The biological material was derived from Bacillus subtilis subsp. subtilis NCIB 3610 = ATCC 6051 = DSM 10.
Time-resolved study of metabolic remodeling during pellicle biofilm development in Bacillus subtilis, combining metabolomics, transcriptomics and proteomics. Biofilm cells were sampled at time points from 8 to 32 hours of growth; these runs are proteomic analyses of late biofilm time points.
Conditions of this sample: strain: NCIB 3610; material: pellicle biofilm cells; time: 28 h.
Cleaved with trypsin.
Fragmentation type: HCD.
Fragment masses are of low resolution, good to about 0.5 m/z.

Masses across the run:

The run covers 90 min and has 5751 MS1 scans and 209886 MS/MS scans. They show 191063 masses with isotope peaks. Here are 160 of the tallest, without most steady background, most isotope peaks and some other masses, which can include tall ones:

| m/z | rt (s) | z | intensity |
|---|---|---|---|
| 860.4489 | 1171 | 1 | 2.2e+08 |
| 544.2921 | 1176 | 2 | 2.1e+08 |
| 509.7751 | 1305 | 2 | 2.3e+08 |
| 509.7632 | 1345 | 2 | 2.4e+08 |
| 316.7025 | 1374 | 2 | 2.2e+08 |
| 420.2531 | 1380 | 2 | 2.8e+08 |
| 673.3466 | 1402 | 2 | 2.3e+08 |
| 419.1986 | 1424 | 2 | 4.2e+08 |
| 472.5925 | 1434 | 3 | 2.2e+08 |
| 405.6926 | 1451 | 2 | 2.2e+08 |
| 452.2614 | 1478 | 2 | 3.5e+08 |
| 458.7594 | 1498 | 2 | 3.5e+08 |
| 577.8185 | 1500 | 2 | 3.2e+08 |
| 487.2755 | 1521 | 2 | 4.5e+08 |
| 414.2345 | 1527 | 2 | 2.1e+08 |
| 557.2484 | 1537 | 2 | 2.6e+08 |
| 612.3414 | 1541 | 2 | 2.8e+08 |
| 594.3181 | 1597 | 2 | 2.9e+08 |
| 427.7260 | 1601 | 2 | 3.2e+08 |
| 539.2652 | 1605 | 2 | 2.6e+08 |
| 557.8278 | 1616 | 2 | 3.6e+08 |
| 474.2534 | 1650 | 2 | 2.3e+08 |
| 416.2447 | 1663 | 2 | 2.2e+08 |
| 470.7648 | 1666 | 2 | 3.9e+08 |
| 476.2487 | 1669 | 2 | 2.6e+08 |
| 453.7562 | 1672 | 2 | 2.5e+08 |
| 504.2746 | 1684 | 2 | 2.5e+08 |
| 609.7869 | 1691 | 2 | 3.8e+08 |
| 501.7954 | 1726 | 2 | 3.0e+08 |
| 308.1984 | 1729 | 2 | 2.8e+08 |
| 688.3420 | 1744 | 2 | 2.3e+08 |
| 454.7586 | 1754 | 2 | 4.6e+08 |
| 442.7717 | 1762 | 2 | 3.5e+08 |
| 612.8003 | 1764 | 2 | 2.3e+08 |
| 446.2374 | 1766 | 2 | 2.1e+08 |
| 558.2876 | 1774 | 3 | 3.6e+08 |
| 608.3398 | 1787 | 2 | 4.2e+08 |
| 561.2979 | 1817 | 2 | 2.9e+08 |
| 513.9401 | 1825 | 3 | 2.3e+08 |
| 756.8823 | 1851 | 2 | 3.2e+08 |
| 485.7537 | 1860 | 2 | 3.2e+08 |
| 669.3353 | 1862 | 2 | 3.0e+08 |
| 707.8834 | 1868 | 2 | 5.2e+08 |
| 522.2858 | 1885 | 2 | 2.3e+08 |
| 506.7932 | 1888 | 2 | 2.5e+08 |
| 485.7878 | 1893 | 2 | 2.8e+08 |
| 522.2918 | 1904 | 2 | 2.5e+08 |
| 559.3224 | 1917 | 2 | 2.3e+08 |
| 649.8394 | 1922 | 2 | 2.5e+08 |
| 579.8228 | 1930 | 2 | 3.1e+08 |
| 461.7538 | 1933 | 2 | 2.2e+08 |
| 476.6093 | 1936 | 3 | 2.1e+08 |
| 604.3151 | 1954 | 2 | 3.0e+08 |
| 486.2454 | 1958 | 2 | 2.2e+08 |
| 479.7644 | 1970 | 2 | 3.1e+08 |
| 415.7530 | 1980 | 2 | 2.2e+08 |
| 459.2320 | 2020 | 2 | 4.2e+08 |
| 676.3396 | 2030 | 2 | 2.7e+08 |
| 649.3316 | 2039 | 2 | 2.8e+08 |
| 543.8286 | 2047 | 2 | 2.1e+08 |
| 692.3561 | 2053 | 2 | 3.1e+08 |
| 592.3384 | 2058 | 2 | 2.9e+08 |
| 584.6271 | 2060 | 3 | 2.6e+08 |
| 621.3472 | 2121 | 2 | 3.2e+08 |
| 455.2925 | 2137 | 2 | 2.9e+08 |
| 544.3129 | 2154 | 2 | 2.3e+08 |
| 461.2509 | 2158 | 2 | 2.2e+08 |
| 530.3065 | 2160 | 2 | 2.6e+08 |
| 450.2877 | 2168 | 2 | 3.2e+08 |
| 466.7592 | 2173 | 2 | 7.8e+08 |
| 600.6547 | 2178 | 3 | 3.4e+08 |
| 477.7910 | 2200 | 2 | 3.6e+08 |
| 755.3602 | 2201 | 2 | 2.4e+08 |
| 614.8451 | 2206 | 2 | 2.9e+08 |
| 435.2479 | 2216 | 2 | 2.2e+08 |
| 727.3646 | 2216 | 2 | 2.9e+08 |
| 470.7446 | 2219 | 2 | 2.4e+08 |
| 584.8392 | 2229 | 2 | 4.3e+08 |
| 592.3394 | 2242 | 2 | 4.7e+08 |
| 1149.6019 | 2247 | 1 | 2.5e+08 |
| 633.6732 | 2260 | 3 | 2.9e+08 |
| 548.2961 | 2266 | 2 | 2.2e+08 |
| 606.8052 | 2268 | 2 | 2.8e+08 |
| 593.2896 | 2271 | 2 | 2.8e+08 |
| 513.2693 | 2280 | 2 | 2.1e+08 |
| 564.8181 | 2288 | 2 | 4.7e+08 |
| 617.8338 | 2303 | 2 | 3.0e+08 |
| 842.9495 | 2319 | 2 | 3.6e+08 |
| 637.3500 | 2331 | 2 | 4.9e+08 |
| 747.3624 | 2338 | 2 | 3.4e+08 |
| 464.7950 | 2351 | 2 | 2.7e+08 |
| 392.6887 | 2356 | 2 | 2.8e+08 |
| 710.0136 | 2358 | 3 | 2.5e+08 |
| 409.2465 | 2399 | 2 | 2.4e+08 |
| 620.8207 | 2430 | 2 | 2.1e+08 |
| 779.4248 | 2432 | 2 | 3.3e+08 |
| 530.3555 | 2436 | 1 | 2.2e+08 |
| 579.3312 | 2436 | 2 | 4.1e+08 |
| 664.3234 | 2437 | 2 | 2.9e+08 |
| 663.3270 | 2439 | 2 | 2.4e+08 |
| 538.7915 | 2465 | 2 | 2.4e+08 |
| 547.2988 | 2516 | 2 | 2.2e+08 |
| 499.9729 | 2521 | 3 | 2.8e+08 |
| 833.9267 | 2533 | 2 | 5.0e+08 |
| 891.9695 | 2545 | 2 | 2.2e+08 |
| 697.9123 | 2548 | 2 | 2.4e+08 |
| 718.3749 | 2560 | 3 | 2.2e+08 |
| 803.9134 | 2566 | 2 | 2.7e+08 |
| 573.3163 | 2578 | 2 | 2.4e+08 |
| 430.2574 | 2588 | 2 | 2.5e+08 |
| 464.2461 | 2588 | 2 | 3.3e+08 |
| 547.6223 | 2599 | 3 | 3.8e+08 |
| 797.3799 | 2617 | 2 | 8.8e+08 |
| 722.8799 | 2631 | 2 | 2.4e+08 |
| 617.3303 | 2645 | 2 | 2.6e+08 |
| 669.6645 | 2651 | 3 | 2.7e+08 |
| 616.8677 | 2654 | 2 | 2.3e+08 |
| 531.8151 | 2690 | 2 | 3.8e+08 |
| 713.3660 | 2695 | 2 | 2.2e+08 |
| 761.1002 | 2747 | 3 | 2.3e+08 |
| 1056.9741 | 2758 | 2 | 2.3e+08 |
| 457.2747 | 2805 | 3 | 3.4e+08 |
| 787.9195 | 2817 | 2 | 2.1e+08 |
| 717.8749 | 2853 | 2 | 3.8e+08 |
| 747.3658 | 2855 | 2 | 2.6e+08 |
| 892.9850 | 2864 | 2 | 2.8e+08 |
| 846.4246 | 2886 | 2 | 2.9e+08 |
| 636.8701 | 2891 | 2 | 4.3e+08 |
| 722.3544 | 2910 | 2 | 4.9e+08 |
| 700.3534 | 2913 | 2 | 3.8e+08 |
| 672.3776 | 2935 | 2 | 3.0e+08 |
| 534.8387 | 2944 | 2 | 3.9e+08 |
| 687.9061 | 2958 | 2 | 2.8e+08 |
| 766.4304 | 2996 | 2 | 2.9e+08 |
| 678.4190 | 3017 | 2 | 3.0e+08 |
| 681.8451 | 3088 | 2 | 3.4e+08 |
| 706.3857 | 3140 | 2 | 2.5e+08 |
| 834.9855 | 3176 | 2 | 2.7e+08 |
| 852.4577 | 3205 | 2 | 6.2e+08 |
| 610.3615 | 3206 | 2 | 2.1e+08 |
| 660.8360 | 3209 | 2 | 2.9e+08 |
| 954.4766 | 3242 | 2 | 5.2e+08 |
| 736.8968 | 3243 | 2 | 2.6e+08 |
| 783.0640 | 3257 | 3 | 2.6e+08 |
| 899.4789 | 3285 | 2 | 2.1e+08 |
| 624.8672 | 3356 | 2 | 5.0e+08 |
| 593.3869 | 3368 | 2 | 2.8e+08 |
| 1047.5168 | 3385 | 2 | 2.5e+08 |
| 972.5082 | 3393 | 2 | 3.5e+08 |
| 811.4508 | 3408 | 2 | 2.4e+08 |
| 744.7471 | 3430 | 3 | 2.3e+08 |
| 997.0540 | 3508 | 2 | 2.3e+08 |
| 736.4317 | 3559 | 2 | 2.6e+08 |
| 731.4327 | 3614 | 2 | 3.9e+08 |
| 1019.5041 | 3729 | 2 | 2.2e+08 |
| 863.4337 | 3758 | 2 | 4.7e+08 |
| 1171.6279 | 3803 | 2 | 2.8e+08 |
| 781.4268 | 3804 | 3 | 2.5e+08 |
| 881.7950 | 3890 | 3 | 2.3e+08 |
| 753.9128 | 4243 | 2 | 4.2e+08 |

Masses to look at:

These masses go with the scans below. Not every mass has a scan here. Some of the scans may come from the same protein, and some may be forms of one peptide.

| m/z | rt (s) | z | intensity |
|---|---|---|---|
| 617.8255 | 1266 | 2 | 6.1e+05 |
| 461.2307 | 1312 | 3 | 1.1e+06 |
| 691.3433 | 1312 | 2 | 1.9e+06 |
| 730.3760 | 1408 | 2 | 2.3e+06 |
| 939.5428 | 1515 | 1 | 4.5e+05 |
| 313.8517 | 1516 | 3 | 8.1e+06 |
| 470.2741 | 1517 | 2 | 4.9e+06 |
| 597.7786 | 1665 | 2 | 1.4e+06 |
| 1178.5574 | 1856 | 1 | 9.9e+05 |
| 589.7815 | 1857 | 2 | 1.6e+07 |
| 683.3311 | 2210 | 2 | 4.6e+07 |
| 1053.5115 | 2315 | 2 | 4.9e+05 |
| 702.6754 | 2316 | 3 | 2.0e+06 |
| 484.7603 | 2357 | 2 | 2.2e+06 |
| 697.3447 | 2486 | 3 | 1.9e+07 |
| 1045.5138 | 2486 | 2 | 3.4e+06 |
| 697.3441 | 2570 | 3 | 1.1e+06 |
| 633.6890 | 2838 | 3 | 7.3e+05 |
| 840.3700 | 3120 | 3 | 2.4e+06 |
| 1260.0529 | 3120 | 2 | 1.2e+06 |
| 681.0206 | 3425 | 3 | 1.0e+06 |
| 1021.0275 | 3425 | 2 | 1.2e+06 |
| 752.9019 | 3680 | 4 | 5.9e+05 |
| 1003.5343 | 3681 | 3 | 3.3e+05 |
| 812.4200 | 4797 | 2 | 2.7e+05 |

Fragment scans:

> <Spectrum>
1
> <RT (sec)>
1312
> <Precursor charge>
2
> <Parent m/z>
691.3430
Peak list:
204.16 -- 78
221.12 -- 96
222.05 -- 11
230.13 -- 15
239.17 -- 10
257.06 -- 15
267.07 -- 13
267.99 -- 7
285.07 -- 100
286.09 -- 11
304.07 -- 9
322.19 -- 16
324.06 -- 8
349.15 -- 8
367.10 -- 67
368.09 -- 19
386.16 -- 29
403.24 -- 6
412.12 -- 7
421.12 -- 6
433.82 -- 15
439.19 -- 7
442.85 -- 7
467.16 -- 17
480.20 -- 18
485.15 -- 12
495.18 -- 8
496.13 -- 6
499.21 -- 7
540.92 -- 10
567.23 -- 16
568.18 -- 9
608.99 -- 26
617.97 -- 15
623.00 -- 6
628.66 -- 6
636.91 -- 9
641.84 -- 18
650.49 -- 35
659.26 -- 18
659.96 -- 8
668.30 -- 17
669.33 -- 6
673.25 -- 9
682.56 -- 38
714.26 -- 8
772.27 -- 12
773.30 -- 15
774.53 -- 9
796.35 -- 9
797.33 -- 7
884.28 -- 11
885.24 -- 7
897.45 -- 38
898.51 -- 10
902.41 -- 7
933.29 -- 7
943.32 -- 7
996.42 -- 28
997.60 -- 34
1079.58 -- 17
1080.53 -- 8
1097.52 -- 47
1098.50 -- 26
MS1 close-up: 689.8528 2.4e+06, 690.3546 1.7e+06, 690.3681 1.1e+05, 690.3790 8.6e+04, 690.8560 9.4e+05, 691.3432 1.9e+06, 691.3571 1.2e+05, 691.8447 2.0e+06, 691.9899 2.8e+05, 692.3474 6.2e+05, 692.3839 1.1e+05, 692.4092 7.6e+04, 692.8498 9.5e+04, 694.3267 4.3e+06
Labelled peaks:
204.16 → y2
257.06 → a2
267.07 → b2-H2O
285.07 → b2
349.15 → y3-H2O
367.10 → y3
386.16 → b3
467.16 → b4-H2O
480.20 → y4
485.15 → b4
567.23 → y5
617.97 → y11++
668.30 → y6
669.33 → y6 isotope
682.56 → prec-H2O++
714.26 → b6
796.35 → y7
884.28 → b8-H2O
897.45 → y8
898.51 → y8 isotope
902.41 → b8
996.42 → y9
1097.52 → y10
1098.50 → y10 isotope
Likeliest peptide: M[Oxidation]HTVTQTSLYGK (very high, 99%)
From: Ornithine carbamoyltransferase (argF, P18186)

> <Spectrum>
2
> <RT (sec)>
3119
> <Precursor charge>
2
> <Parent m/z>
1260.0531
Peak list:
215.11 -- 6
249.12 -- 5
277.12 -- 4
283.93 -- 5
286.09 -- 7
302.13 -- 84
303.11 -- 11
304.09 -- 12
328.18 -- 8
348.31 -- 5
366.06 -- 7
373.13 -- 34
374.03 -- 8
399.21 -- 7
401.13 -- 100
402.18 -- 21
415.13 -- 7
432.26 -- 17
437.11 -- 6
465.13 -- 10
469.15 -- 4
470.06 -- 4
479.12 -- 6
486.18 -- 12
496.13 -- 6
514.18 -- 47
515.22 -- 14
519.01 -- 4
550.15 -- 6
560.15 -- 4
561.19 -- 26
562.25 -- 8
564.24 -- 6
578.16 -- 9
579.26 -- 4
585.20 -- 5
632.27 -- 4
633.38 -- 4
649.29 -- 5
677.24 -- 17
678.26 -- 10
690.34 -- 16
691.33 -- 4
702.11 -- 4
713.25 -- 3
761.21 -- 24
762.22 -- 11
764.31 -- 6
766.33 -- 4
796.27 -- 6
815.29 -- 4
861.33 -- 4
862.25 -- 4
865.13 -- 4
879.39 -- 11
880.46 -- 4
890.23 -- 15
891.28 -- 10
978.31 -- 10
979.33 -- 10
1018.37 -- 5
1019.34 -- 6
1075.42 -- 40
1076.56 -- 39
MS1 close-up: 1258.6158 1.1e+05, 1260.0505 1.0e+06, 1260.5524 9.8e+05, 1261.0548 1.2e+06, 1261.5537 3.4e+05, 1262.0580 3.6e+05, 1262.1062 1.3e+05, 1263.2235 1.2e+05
Labelled peaks:
283.93 → b3-H2O
286.09 → y2-H2O
302.13 → b3
304.09 → y2
373.13 → a4
401.13 → b4
402.18 → b4 isotope
415.13 → y3-NH3
432.26 → y3
486.18 → a5
496.13 → b5-H2O
514.18 → b5
515.22 → b5 isotope
561.19 → y4
562.25 → y4 isotope
649.29 → a6
677.24 → b6
678.26 → b6 isotope
690.34 → y5
691.33 → y5 isotope
761.21 → y6
762.22 → y6 isotope
764.31 → b7
861.33 → b8-H2O
879.39 → b8
880.46 → b8 isotope
890.23 → y7
891.28 → y7 isotope
978.31 → b9
1018.37 → y8
1075.42 → y9
Likeliest peptide: DADVIYSDVFTSMGQEAEEQER (very high, 99%)
From: Ornithine carbamoyltransferase (argF, P18186)

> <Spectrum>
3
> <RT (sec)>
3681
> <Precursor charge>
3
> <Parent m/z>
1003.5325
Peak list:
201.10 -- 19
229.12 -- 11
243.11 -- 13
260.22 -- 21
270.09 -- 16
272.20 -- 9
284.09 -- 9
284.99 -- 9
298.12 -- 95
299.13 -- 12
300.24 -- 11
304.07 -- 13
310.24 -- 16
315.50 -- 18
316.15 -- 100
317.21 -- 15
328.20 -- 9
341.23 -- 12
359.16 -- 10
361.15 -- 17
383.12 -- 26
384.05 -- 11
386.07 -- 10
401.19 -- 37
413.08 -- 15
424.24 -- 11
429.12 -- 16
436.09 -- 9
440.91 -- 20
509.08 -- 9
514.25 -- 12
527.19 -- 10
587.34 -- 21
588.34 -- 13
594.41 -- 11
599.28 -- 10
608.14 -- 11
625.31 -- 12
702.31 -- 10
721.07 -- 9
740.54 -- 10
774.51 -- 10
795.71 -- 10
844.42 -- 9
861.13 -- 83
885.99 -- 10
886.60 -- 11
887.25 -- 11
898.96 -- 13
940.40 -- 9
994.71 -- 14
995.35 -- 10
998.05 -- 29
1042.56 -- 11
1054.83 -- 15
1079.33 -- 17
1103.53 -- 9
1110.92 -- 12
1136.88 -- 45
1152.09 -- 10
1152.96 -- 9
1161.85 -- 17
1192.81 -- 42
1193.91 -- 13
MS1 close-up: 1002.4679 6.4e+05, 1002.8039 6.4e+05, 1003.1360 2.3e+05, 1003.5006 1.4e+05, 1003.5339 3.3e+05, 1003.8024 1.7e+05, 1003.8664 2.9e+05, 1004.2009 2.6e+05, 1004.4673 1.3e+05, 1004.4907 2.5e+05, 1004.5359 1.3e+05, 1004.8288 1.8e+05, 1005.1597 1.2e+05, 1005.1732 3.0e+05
Labelled peaks:
201.10 → b2
243.11 → y2-NH3
260.22 → y2
298.12 → b3-H2O
316.15 → b3
361.15 → y3
401.19 → a4
429.12 → b4
587.34 → y5
625.31 → b6
740.54 → y13++
795.71 → y21+++
861.13 → y23+++
885.99 → y15++
886.60 → y8
1079.33 → y19++
1192.81 → y21++
Likeliest peptide: EADIPVINGLTDKYHPC[Carbamidomethyl]QALADLLTIK (high, 90%)
From: Ornithine carbamoyltransferase (argF, P18186)

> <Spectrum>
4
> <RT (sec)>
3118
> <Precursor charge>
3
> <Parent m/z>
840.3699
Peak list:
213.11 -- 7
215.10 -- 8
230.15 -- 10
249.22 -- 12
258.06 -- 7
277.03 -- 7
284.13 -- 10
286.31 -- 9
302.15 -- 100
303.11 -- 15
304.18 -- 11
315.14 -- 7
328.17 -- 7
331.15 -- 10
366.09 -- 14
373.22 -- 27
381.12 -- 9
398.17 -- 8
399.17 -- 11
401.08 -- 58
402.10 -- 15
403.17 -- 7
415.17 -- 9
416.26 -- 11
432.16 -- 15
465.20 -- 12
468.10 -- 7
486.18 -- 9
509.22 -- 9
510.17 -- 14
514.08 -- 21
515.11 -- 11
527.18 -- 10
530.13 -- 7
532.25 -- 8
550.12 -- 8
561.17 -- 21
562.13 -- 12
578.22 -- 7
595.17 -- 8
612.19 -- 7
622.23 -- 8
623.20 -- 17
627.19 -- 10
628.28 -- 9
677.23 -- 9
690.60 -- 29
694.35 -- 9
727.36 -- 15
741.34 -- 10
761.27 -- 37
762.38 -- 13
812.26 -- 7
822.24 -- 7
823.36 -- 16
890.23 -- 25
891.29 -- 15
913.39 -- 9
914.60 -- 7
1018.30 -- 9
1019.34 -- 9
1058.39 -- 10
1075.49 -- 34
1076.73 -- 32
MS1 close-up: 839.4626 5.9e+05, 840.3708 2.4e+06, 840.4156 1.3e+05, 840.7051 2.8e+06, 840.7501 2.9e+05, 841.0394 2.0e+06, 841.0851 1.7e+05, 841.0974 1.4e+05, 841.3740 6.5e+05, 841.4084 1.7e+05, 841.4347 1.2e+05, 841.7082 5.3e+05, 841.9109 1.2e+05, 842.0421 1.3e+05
Same neutral mass as scan 2, at another charge and at about the same time. Shared peaks include scan 2's b5, b6, y3, y4, y6, y7, y8 and y9.
Labelled peaks:
302.15 → b3
381.12 → y6++
401.08 → b4
402.10 → b4 isotope
415.17 → y3-NH3
432.16 → y3
486.18 → a5
514.08 → b5
561.17 → y4
677.23 → b6
761.27 → y6
762.38 → y6 isotope
890.23 → y7
891.29 → y7 isotope
1018.30 → y8
1058.39 → y9-NH3
1075.49 → y9
Likeliest peptide: DADVIYSDVFTSMGQEAEEQER (very high, 99%)
From: Ornithine carbamoyltransferase (argF, P18186)

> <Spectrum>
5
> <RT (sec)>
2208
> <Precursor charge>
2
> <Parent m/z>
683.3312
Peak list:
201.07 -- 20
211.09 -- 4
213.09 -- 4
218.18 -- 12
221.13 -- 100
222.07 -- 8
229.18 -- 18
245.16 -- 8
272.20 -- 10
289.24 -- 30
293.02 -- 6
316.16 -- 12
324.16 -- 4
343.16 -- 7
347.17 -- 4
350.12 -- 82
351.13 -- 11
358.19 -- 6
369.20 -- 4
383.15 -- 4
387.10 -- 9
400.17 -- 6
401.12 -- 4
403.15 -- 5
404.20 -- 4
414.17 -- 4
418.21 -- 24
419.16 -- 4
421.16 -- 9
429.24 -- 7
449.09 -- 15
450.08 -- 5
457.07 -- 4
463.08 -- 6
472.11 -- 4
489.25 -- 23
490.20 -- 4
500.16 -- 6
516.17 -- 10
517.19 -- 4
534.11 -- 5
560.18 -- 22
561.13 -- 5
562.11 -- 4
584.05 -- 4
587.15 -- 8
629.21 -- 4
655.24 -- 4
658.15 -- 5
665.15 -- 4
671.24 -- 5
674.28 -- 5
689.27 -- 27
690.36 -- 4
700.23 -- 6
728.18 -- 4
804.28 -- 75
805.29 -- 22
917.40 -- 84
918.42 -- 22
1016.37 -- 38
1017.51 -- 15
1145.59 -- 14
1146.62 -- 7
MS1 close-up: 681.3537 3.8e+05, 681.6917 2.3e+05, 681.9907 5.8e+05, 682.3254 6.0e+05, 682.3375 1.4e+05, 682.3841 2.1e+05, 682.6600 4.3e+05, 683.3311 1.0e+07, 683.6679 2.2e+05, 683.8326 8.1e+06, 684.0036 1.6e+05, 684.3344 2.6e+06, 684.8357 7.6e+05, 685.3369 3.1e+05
Labelled peaks:
201.07 → y2-NH3
218.18 → y2
221.13 → b2
289.24 → y3
350.12 → b3
351.13 → b3 isotope
400.17 → y4-H2O
418.21 → y4
419.16 → y4 isotope
421.16 → a4
449.09 → b4
450.08 → b4 isotope
489.25 → y5
490.20 → y5 isotope
560.18 → y6
561.13 → y6 isotope
671.24 → y7-H2O
674.28 → prec-H2O++
689.27 → y7
690.36 → y7 isotope
804.28 → y8
805.29 → y8 isotope
917.40 → y9
918.42 → y9 isotope
1016.37 → y10
1017.51 → y10 isotope
1145.59 → y11
1146.62 → y11 isotope
Likeliest peptide: GYEVLDEAAEAAK (very high, 99%)
From: Ornithine carbamoyltransferase (argF, P18186)

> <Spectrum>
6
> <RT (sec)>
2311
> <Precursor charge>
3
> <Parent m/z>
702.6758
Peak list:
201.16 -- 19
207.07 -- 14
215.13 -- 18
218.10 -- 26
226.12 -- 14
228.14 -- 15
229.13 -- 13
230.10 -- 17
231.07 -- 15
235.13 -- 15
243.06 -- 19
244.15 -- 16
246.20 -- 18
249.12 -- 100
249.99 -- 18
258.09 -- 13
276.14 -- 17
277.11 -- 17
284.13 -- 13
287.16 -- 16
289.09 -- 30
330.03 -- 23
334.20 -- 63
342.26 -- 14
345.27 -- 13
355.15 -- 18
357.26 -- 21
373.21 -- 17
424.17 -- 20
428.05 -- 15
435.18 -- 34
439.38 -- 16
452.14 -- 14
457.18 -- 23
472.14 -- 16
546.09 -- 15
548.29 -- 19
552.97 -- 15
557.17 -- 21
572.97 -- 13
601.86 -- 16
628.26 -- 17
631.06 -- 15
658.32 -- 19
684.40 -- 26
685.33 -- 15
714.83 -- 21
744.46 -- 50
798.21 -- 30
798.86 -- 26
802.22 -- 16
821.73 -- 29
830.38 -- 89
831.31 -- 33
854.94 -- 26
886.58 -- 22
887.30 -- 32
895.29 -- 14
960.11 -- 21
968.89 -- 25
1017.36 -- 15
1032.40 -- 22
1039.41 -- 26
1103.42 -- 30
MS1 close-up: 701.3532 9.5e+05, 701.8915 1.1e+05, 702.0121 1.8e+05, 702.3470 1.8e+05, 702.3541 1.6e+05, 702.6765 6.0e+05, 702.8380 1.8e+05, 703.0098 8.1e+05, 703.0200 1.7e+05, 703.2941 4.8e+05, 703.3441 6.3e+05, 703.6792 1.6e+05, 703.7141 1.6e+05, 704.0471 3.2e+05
Labelled peaks:
218.10 → y2
334.20 → b3
435.18 → y4
548.29 → y5
601.86 → y11++
658.32 → b7-H2O
744.46 → y14++
802.22 → y15++
830.38 → y16++
887.30 → y17++
895.29 → y8
968.89 → y18++
1032.40 → y9
1103.42 → y10
Likeliest peptide: VAYIGDGNNVAHSLM[Oxidation]IGC[Carbamidomethyl]AK (very high, 99%)
From: Ornithine carbamoyltransferase (argF, P18186)

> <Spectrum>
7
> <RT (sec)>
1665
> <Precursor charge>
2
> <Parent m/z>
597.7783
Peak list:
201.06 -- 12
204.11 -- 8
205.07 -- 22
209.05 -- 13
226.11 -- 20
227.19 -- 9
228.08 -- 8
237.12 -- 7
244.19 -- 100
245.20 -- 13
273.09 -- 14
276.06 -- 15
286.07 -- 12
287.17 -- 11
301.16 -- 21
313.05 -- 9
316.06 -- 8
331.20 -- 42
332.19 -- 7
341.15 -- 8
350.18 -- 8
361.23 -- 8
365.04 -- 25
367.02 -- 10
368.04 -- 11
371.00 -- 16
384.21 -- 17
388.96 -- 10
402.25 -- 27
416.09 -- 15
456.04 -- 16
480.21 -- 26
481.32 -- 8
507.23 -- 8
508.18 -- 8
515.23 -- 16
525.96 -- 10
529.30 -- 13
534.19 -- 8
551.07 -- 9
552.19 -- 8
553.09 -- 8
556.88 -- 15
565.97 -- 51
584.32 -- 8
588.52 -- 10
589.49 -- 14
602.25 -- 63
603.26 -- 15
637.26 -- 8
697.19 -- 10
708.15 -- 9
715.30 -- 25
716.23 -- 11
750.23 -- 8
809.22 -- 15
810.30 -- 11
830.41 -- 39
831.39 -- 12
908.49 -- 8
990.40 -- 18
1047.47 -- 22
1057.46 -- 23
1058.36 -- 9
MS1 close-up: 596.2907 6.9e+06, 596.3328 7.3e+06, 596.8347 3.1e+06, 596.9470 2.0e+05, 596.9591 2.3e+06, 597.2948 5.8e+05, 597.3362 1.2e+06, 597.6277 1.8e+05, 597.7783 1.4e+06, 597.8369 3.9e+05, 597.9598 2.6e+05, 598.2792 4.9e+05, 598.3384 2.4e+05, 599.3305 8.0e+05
Labelled peaks:
205.07 → b2
226.11 → y2-H2O
244.19 → y2
313.05 → y3-H2O
331.20 → y3
365.04 → b3
384.21 → y4-H2O
402.25 → y4
480.21 → b4
481.32 → b4 isotope
515.23 → y5
584.32 → y6-H2O
602.25 → y6
603.26 → y6 isotope
715.30 → y7
716.23 → y7 isotope
830.41 → y8
831.39 → y8 isotope
990.40 → y9
1047.47 → y10
Likeliest peptide: M[Oxidation]GC[Carbamidomethyl]DISIASPK (very high, 99%)
From: Ornithine carbamoyltransferase (argF, P18186)

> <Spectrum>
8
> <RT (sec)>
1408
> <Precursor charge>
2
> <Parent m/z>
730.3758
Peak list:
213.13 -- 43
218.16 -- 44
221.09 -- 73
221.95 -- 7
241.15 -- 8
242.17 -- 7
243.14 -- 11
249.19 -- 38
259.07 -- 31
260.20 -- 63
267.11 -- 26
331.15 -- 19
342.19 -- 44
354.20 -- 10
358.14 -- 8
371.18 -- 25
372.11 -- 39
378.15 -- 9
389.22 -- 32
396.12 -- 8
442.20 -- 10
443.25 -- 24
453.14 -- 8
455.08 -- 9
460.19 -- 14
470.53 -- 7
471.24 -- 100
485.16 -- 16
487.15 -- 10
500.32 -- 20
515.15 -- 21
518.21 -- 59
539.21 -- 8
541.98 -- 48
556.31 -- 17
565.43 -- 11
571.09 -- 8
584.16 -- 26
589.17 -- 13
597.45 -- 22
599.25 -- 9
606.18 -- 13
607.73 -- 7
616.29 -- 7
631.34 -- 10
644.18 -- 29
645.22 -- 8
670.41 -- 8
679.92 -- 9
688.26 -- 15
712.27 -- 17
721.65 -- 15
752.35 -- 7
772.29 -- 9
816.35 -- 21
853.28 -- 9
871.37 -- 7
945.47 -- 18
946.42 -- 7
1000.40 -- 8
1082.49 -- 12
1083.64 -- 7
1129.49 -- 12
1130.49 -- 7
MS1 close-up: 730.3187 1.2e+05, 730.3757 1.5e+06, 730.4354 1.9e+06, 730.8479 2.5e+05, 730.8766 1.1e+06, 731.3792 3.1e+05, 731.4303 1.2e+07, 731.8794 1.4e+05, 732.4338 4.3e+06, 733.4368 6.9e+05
Labelled peaks:
218.16 → y2
221.09 → a2
249.19 → b2
331.15 → y3
378.15 → b3
442.20 → y4-H2O
443.25 → y4-NH3
460.19 → y4
487.15 → a4
515.15 → b4
541.98 → y9++
565.43 → b9++
589.17 → y5
606.18 → y10++
616.29 → a5
644.18 → b5
645.22 → b5 isotope
679.92 → y11++
688.26 → y6
772.29 → b6
816.35 → y7
853.28 → b7-H2O
871.37 → b7
945.47 → y8
946.42 → y8 isotope
1000.40 → b8
1082.49 → y9
1083.64 → y9 isotope
1129.49 → b9
1130.49 → b9 isotope
Likeliest peptide: TFEHEKVEELAK (very high, 99%)
From: Ornithine carbamoyltransferase (argF, P18186)

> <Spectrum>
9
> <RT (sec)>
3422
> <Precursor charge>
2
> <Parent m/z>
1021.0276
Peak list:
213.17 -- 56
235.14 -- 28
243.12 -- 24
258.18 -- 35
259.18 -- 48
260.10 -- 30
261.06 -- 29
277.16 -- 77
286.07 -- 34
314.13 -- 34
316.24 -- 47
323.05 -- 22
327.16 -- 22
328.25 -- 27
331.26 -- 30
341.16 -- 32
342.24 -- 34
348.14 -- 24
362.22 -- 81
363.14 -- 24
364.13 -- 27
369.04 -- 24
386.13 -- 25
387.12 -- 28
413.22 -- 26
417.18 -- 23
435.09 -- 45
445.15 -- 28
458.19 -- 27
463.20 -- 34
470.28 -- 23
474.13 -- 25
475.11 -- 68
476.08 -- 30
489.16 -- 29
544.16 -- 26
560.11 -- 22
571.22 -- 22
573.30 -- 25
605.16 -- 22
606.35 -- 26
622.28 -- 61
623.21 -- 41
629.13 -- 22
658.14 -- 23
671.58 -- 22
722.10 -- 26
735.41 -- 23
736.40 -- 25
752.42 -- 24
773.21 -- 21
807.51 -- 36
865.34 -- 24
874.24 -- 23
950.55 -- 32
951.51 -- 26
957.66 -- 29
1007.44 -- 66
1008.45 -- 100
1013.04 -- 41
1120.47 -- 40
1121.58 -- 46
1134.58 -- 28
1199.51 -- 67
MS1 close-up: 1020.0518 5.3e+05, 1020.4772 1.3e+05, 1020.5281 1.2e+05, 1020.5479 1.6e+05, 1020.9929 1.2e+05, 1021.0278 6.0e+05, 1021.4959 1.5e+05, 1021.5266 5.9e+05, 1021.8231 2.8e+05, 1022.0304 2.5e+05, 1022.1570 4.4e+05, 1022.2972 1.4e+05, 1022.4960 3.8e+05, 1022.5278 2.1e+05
Labelled peaks:
316.24 → b3-H2O
362.22 → y3
363.14 → y3 isotope
445.15 → b4-H2O
458.19 → y4-NH3
463.20 → b4
475.11 → y4
573.30 → b6-H2O
622.28 → y5
722.10 → b7
735.41 → y6
950.55 → y9
1007.44 → y10
1120.47 → y11
Likeliest peptide: VSFEAGMAQLGGSALFLSQK (high, 90%)
From: Ornithine carbamoyltransferase (argF, P18186)

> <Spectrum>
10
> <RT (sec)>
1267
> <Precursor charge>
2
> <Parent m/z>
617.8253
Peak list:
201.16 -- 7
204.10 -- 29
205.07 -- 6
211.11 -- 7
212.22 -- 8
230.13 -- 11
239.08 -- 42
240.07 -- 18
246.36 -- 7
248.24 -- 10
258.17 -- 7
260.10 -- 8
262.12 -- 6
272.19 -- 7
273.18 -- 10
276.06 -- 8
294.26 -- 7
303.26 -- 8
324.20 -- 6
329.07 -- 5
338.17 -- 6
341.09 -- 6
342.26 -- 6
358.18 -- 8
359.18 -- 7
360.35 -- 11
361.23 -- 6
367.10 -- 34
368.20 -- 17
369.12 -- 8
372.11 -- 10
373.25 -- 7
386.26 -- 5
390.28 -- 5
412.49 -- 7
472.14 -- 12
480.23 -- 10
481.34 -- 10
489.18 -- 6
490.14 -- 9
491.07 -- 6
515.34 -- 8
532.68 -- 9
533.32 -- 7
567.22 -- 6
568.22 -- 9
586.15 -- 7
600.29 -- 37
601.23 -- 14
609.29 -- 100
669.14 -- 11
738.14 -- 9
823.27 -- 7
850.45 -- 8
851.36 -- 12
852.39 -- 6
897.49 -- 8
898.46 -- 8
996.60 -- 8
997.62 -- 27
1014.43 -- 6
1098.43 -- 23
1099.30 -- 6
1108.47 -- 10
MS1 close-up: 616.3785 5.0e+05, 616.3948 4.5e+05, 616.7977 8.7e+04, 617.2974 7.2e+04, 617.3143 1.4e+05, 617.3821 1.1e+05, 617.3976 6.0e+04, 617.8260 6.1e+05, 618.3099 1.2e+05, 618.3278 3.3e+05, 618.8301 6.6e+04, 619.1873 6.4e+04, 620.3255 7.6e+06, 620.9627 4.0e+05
Relative to scan 1, the neutral mass is about 147.04 Da lighter. The peaks in common include that scan's y2, y3, y4, y8 and y9. Shifted by that mass: that scan's b3 to 239.08 (b2 here), b4 to 338.17 (b3 here).
Labelled peaks:
204.10 → y2
211.11 → a2
239.08 → b2
338.17 → b3
367.10 → y3
480.23 → y4
850.45 → b8-H2O
851.36 → b8-NH3
852.39 → b8-NH3 isotope
897.49 → y8
996.60 → y9
1014.43 → b9-NH3
Likeliest peptide: HTVTQTSLYGK (very high, 99%)
From: Ornithine carbamoyltransferase (argF, P18186)

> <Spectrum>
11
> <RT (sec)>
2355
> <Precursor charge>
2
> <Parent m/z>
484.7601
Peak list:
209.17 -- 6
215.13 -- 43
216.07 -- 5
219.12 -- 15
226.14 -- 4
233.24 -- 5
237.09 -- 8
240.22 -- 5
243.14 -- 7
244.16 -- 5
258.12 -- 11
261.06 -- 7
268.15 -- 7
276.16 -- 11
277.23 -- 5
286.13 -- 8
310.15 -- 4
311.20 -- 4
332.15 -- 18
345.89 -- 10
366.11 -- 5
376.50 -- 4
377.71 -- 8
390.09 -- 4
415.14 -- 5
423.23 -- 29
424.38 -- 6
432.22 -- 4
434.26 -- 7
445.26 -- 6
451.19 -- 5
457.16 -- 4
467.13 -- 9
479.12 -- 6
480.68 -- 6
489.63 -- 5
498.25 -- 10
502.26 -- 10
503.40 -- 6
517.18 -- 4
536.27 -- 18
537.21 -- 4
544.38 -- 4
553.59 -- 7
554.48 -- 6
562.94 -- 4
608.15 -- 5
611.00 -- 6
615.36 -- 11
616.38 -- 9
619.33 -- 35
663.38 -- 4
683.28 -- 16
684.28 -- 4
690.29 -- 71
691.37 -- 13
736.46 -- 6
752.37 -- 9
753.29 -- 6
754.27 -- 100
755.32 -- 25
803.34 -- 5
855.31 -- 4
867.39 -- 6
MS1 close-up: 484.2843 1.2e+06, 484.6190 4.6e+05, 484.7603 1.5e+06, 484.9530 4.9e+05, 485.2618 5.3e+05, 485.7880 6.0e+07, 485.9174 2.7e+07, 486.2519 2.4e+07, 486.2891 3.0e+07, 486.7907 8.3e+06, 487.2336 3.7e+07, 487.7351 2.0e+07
Labelled peaks:
215.13 → b2
258.12 → a3 or y2-H2O
268.15 → b3-H2O
276.16 → y2
286.13 → b3
377.71 → y6++
415.14 → b4-H2O
423.23 → y3
424.38 → y3 isotope
536.27 → y4
537.21 → y4 isotope
683.28 → y5
684.28 → y5 isotope
754.27 → y6
755.32 → y6 isotope
867.39 → y7
Likeliest peptide: TLAM[Oxidation]IFEK (very high, 99%)
From: Ornithine carbamoyltransferase (argF, P18186)

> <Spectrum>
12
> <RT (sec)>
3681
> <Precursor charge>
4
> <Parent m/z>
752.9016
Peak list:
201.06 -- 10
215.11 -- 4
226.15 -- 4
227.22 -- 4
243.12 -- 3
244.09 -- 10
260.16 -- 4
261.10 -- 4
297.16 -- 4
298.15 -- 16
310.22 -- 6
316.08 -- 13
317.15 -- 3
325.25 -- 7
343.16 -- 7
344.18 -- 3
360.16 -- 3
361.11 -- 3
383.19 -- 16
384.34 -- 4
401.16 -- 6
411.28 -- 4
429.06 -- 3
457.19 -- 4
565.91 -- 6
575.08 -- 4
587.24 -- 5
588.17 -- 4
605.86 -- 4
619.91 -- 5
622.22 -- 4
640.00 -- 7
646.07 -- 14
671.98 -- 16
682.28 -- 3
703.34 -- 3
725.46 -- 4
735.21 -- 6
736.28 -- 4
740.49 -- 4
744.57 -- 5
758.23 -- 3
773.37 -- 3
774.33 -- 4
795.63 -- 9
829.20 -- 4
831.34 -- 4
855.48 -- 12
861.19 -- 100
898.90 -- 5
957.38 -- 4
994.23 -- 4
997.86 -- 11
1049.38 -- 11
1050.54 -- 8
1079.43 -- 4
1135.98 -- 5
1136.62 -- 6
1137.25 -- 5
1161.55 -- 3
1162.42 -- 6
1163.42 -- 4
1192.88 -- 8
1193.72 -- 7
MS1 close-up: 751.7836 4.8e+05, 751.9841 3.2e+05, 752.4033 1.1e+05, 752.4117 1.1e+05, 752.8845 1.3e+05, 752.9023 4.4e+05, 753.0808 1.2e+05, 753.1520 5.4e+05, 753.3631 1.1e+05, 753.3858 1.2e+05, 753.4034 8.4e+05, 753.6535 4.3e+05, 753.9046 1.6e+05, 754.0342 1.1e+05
Same neutral mass as scan 3, at another charge and at about the same time. Recurring here: that scan's b2, b3, b4, y2, y3, y21++, y21+++ and y23+++.
Labelled peaks:
201.06 → b2
260.16 → y2
298.15 → b3-H2O
316.08 → b3
361.11 → y3
411.28 → b4-H2O
429.06 → b4
671.98 → y12++
773.37 → y7
795.63 → y21+++
861.19 → y23+++
994.23 → y17++
1192.88 → y21++
Likeliest peptide: EADIPVINGLTDKYHPC[Carbamidomethyl]QALADLLTIK (very high, 99%)
From: Ornithine carbamoyltransferase (argF, P18186)

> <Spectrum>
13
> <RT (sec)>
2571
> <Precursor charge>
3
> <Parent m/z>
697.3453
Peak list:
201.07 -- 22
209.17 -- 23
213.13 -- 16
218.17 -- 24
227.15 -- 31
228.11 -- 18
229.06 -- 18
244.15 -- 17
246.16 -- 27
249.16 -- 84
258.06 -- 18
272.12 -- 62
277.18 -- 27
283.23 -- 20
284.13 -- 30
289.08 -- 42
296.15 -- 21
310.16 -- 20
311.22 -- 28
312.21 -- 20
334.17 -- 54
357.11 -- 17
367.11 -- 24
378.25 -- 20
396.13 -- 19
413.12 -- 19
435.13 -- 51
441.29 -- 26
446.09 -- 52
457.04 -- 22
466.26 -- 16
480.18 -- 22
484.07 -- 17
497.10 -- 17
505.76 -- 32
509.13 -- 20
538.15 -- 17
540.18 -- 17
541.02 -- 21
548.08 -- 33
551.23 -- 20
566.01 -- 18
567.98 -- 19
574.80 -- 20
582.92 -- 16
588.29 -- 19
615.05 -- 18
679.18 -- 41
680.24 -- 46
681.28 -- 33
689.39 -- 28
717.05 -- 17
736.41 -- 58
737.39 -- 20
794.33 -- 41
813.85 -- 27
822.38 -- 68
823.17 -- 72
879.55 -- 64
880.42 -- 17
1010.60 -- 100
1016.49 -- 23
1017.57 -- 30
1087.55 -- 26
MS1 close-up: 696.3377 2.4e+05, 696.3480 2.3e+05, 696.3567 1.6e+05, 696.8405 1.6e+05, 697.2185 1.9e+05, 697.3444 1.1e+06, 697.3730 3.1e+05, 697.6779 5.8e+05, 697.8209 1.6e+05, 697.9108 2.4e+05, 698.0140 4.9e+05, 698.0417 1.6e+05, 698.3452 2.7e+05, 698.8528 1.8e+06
Against scan 6, the neutral mass is about 15.99 Da lighter. Recurring here: that scan's b3, y2, y4 and y5. Shifted by that mass, divided by the ion's charge: that scan's y9 to 1016.49, y10 to 1087.55, y14++ to 736.41, y15++ to 794.33, y16++ to 822.38.
Labelled peaks:
201.07 → y2-NH3
218.17 → y2
334.17 → b3
378.25 → y3
435.13 → y4
538.15 → b11++
548.08 → y5
679.18 → y6
736.41 → y14++
794.33 → y15++
822.38 → y16++
1016.49 → y9
1087.55 → y10
Likeliest peptide: VAYIGDGNNVAHSLMIGC[Carbamidomethyl]AK (very high, 99%)
From: Ornithine carbamoyltransferase (argF, P18186)

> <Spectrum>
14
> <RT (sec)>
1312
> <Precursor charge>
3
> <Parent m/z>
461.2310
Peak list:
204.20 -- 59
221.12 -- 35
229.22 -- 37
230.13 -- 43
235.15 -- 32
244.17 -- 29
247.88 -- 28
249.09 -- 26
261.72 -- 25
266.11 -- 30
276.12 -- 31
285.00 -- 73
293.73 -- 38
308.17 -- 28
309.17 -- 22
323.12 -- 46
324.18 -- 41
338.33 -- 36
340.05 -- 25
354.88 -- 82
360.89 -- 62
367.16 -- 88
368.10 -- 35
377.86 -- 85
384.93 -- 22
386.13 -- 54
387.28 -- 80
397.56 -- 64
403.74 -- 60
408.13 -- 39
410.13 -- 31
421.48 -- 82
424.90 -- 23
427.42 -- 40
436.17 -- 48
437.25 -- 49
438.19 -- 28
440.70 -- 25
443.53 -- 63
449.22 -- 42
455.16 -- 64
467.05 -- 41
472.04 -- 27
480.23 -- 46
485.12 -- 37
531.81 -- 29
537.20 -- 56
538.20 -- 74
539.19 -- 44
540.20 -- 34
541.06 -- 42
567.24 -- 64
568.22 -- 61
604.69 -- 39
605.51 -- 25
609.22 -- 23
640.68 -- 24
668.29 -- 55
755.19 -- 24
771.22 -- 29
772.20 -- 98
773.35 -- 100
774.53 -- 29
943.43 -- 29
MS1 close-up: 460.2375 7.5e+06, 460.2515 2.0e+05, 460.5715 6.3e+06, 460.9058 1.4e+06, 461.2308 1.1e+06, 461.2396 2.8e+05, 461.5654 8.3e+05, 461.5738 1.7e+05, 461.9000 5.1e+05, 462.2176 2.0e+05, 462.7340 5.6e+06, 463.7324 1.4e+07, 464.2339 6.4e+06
The same neutral mass as scan 1, in a different charge state and at about the same time. Recurring here: that scan's b2, b3, b4, y2, y3, y4, y5 and y6.
Labelled peaks:
204.20 → y2
285.00 → b2
293.73 → b5++
367.16 → y3
386.13 → b3
408.13 → b7++
440.70 → y8-NH3++ or y8-H2O++
449.22 → y8++
455.16 → prec-H2O+++
480.23 → y4
485.12 → b4
567.24 → y5
668.29 → y6
Likeliest peptide: M[Oxidation]HTVTQTSLYGK (very high, 99%)
From: Ornithine carbamoyltransferase (argF, P18186)

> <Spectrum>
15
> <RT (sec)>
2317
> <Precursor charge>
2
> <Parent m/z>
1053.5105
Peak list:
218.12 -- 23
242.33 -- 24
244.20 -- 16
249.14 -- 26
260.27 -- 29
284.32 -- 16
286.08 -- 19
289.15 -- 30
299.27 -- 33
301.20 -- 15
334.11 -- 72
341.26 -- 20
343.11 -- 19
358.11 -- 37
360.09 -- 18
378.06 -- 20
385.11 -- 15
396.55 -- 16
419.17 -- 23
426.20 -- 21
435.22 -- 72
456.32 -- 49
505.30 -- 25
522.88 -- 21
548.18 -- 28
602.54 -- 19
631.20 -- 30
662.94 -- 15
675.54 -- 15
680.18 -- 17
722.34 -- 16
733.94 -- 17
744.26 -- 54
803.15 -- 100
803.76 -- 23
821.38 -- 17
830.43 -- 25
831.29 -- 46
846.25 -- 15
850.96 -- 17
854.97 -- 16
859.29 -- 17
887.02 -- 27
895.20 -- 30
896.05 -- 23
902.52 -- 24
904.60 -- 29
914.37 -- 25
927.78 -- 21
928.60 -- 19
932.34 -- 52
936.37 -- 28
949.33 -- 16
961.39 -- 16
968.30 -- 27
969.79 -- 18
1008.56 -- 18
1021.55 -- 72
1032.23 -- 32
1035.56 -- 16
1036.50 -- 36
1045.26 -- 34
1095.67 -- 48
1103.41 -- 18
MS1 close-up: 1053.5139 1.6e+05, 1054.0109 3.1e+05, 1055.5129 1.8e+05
The same neutral mass as scan 6, at another charge and at about the same time. Shared peaks include that scan's y4, y5, y8, y9, y10, y14++, y16++ and y17++.
Labelled peaks:
218.12 → y2
334.11 → b3
360.09 → y3-H2O
378.06 → y3
419.17 → a4
435.22 → y4
548.18 → y5
744.26 → y14++
830.43 → y16++
887.02 → y17++
895.20 → y8
1032.23 → y9
1045.26 → prec-NH3++
1103.41 → y10
Likeliest peptide: VAYIGDGNNVAHSLM[Oxidation]IGC[Carbamidomethyl]AK (very high, 99%)
From: Ornithine carbamoyltransferase (argF, P18186)

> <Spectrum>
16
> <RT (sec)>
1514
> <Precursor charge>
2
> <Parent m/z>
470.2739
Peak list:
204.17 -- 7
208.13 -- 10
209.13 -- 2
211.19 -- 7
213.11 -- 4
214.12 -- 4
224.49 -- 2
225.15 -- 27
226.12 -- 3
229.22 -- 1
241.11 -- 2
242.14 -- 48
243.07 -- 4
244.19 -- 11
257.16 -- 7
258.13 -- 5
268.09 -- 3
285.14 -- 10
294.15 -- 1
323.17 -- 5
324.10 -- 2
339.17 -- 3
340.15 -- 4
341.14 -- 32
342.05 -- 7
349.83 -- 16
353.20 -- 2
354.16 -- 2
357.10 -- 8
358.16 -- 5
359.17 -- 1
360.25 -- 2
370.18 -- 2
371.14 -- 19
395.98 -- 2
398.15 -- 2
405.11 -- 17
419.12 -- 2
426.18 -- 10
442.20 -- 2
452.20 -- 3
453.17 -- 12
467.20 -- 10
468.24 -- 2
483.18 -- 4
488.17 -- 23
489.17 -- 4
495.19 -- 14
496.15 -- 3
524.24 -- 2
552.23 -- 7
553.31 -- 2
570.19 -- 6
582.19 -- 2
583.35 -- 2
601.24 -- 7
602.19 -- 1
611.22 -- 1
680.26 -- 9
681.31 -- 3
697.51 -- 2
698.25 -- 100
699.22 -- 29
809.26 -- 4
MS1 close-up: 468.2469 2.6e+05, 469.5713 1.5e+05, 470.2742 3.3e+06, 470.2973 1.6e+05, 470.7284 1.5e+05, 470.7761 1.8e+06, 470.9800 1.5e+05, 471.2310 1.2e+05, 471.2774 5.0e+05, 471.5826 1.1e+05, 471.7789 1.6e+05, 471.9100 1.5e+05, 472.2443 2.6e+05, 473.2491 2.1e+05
Labelled peaks:
204.17 → y2
214.12 → a2
225.15 → b2-NH3
242.14 → b2
323.17 → y3-H2O
339.17 → b3
341.14 → y3
349.83 → y6++
452.20 → b4
488.17 → y4
489.17 → y4 isotope
601.24 → y5
602.19 → y5 isotope
698.25 → y6
699.22 → y6 isotope
Likeliest peptide: IQPIFHGK (very high, 99%)
From: Ornithine carbamoyltransferase (argF, P18186)

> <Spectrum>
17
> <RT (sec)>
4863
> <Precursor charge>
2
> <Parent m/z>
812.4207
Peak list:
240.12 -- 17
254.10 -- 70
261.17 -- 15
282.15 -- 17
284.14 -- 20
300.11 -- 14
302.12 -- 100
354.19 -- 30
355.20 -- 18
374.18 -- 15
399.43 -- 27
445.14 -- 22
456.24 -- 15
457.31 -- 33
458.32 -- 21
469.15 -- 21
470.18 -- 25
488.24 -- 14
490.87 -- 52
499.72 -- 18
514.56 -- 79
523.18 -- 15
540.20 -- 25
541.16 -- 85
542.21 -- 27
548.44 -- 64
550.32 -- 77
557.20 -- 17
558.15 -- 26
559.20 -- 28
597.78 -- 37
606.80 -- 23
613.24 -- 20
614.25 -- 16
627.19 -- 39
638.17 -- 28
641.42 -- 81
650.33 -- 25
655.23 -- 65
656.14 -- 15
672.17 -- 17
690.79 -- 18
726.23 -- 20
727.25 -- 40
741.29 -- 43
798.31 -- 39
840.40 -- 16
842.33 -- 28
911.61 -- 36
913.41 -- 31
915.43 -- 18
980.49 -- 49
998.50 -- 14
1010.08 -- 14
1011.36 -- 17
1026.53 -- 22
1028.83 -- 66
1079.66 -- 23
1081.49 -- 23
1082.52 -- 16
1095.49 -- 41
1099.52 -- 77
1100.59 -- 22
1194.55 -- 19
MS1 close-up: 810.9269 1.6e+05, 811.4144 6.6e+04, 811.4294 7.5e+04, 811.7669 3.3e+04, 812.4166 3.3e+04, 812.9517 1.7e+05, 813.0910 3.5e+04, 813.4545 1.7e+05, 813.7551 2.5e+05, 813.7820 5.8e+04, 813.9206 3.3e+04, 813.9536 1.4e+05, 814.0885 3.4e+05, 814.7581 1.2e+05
Labelled peaks: none made
Likeliest peptide: unidentified

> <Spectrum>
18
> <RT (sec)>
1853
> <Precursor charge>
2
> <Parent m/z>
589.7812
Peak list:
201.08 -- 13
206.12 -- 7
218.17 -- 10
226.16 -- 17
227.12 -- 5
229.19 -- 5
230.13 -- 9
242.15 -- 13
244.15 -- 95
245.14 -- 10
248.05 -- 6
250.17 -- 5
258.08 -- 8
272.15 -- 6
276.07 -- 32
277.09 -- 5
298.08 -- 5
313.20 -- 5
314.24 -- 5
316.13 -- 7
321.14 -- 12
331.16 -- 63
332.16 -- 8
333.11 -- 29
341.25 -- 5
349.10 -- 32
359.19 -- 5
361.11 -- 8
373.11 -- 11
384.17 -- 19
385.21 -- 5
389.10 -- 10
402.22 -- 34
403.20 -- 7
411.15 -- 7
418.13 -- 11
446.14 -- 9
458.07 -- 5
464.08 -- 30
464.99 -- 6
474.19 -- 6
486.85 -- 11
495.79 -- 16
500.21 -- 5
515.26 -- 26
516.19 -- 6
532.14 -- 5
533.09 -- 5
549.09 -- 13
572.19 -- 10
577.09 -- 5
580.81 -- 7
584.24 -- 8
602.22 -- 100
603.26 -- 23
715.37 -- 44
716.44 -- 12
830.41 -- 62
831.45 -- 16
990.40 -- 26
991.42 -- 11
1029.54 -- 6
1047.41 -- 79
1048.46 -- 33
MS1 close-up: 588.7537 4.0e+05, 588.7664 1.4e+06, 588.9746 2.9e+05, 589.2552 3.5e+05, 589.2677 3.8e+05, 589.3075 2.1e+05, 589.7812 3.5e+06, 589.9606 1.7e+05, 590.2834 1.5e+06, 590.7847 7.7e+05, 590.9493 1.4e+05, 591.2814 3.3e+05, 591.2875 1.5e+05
Against scan 7, the neutral mass is about 15.99 Da lighter. The peaks in common include that scan's y3, y4, y5, y6, y7, y8, y9 and y10. Shifted by that mass: that scan's b3 to 349.10, b4 to 464.08.
Labelled peaks:
226.16 → y2-H2O
244.15 → y2
258.08 → y5++
313.20 → y3-H2O
321.14 → a3
331.16 → y3
349.10 → b3
384.17 → y4-H2O
402.22 → y4
403.20 → y4 isotope
446.14 → b4-H2O
464.08 → b4
464.99 → b4 isotope
486.85 → y9-H2O++
495.79 → y9++
515.26 → y5
516.19 → y5 isotope
577.09 → b5
580.81 → prec-H2O++
584.24 → y6-H2O
602.22 → y6
603.26 → y6 isotope
715.37 → y7
716.44 → y7 isotope
830.41 → y8
831.45 → y8 isotope
990.40 → y9
991.42 → y9 isotope
1029.54 → y10-H2O
1047.41 → y10
1048.46 → y10 isotope
Likeliest peptide: MGC[Carbamidomethyl]DISIASPK (very high, 99%)
From: Ornithine carbamoyltransferase (argF, P18186)

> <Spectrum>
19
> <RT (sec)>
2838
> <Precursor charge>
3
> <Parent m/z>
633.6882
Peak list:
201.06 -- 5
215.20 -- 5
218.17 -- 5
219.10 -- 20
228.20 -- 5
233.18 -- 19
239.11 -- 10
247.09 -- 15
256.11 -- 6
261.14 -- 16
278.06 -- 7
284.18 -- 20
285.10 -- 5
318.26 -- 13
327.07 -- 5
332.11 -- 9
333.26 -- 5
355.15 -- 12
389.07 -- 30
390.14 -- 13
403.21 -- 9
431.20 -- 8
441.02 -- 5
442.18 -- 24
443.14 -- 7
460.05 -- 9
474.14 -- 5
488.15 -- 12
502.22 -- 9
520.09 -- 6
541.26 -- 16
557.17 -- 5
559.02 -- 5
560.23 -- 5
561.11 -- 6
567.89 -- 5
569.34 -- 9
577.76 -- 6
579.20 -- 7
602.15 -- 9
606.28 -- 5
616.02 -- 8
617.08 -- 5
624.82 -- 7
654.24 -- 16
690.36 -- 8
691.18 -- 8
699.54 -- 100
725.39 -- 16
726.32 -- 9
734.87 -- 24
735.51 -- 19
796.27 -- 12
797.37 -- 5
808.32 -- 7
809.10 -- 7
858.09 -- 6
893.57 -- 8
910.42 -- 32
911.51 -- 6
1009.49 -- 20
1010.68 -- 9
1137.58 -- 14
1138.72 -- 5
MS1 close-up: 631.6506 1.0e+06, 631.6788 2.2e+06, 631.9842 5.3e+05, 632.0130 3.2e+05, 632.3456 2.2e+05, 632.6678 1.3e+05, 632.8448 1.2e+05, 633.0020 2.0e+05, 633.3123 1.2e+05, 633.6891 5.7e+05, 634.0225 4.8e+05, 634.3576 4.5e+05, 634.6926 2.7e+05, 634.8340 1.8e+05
Labelled peaks:
201.06 → y2-NH3
218.17 → y2
256.11 → a3
284.18 → b3
355.15 → y3
403.21 → a4
431.20 → b4
442.18 → y4
443.14 → y4 isotope
502.22 → b5
541.26 → y5
569.34 → y11++
654.24 → y6
690.36 → y13-H2O++
699.54 → y13++
725.39 → y7
726.32 → y7 isotope
734.87 → y14++
796.27 → y8
797.37 → y8 isotope
808.32 → y15++
858.09 → y16++
893.57 → y17++
910.42 → y9
911.51 → y9 isotope
1009.49 → y10
1010.68 → y10 isotope
1137.58 → y11
1138.72 → y11 isotope
Likeliest peptide: LAVFAPYQVNAALVSHAK (very high, 99%)
From: Ornithine carbamoyltransferase (argF, P18186)

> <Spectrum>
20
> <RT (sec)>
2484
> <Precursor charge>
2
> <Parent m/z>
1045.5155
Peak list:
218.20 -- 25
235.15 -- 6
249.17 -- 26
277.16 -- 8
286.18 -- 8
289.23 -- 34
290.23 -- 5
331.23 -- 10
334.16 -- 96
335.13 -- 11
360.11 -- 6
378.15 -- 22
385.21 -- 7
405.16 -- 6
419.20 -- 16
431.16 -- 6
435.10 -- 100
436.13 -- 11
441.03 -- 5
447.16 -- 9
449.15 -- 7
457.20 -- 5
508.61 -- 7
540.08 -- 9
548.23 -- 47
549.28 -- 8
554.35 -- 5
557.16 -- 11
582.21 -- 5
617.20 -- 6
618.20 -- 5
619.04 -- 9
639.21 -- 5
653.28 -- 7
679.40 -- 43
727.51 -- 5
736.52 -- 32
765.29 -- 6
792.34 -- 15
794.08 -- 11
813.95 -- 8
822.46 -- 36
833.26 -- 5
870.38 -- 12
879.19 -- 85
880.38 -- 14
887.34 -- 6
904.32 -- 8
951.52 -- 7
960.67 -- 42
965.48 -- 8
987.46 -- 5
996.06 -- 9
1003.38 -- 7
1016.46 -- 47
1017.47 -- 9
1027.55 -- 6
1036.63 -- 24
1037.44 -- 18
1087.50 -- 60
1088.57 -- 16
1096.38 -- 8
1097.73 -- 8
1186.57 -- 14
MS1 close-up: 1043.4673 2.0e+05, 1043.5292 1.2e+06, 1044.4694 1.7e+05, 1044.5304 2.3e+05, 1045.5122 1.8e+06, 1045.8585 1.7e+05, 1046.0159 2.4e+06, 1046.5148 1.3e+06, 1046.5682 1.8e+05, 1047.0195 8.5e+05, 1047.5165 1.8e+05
Same neutral mass as scan 13, in a different charge state. Shared peaks include that scan's y4, y5, y6, y9, y10, y14++, y15++ and y16++.
Labelled peaks:
218.20 → y2
334.16 → b3
360.11 → y3-H2O
378.15 → y3
419.20 → a4
435.10 → y4
436.13 → y4 isotope
447.16 → b4
548.23 → y5
549.28 → y5 isotope
679.40 → y6
736.52 → y14++
792.34 → y7
794.08 → y15++
822.46 → y16++
879.19 → y17++
887.34 → b9-NH3
904.32 → b9
960.67 → y18++
996.06 → y19++
1003.38 → b10
1016.46 → y9
1017.47 → y9 isotope
1036.63 → prec-H2O++
1087.50 → y10
1088.57 → y10 isotope
1186.57 → y11
Likeliest peptide: VAYIGDGNNVAHSLMIGC[Carbamidomethyl]AK (very high, 99%)
From: Ornithine carbamoyltransferase (argF, P18186)

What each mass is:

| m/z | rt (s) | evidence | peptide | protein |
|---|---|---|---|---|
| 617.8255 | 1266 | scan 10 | HTVTQTSLYGK | argF |
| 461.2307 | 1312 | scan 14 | M[Oxidation]HTVTQTSLYGK | argF |
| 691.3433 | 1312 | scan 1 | M[Oxidation]HTVTQTSLYGK | argF |
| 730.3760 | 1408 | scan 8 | TFEHEKVEELAK | argF |
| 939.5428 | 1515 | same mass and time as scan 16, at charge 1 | IQPIFHGK | argF |
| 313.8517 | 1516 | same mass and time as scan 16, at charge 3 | IQPIFHGK | argF |
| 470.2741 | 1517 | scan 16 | IQPIFHGK | argF |
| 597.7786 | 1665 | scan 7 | M[Oxidation]GC[Carbamidomethyl]DISIASPK | argF |
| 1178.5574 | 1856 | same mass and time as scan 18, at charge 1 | MGC[Carbamidomethyl]DISIASPK | argF |
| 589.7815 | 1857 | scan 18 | MGC[Carbamidomethyl]DISIASPK | argF |
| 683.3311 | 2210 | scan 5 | GYEVLDEAAEAAK | argF |
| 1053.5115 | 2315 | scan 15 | VAYIGDGNNVAHSLM[Oxidation]IGC[Carbamidomethyl]AK | argF |
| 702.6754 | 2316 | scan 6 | VAYIGDGNNVAHSLM[Oxidation]IGC[Carbamidomethyl]AK | argF |
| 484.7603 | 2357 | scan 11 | TLAM[Oxidation]IFEK | argF |
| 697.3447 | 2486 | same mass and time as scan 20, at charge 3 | VAYIGDGNNVAHSLMIGC[Carbamidomethyl]AK | argF |
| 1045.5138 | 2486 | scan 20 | VAYIGDGNNVAHSLMIGC[Carbamidomethyl]AK | argF |
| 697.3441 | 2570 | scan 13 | VAYIGDGNNVAHSLMIGC[Carbamidomethyl]AK | argF |
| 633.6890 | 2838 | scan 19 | LAVFAPYQVNAALVSHAK | argF |
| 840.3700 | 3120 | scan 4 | DADVIYSDVFTSMGQEAEEQER | argF |
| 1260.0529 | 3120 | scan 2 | DADVIYSDVFTSMGQEAEEQER | argF |
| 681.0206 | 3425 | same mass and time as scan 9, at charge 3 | VSFEAGMAQLGGSALFLSQK | argF |
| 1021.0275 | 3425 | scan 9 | VSFEAGMAQLGGSALFLSQK | argF |
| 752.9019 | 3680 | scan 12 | EADIPVINGLTDKYHPC[Carbamidomethyl]QALADLLTIK | argF |
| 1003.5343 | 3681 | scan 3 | EADIPVINGLTDKYHPC[Carbamidomethyl]QALADLLTIK | argF |
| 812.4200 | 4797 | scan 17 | unlabelled | - |

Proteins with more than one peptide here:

- Scans 1, 2, 3, 4, 5, 6, 7, 8, 9, 10, 11, 12, 13, 14, 15, 16, 18, 19 and 20: 12 peptides of Ornithine carbamoyltransferase (argF, P18186). These scans cover residues 1-12, 40-55, 62-81, 109-147, 158-201 and 223-262 of its 319 residues.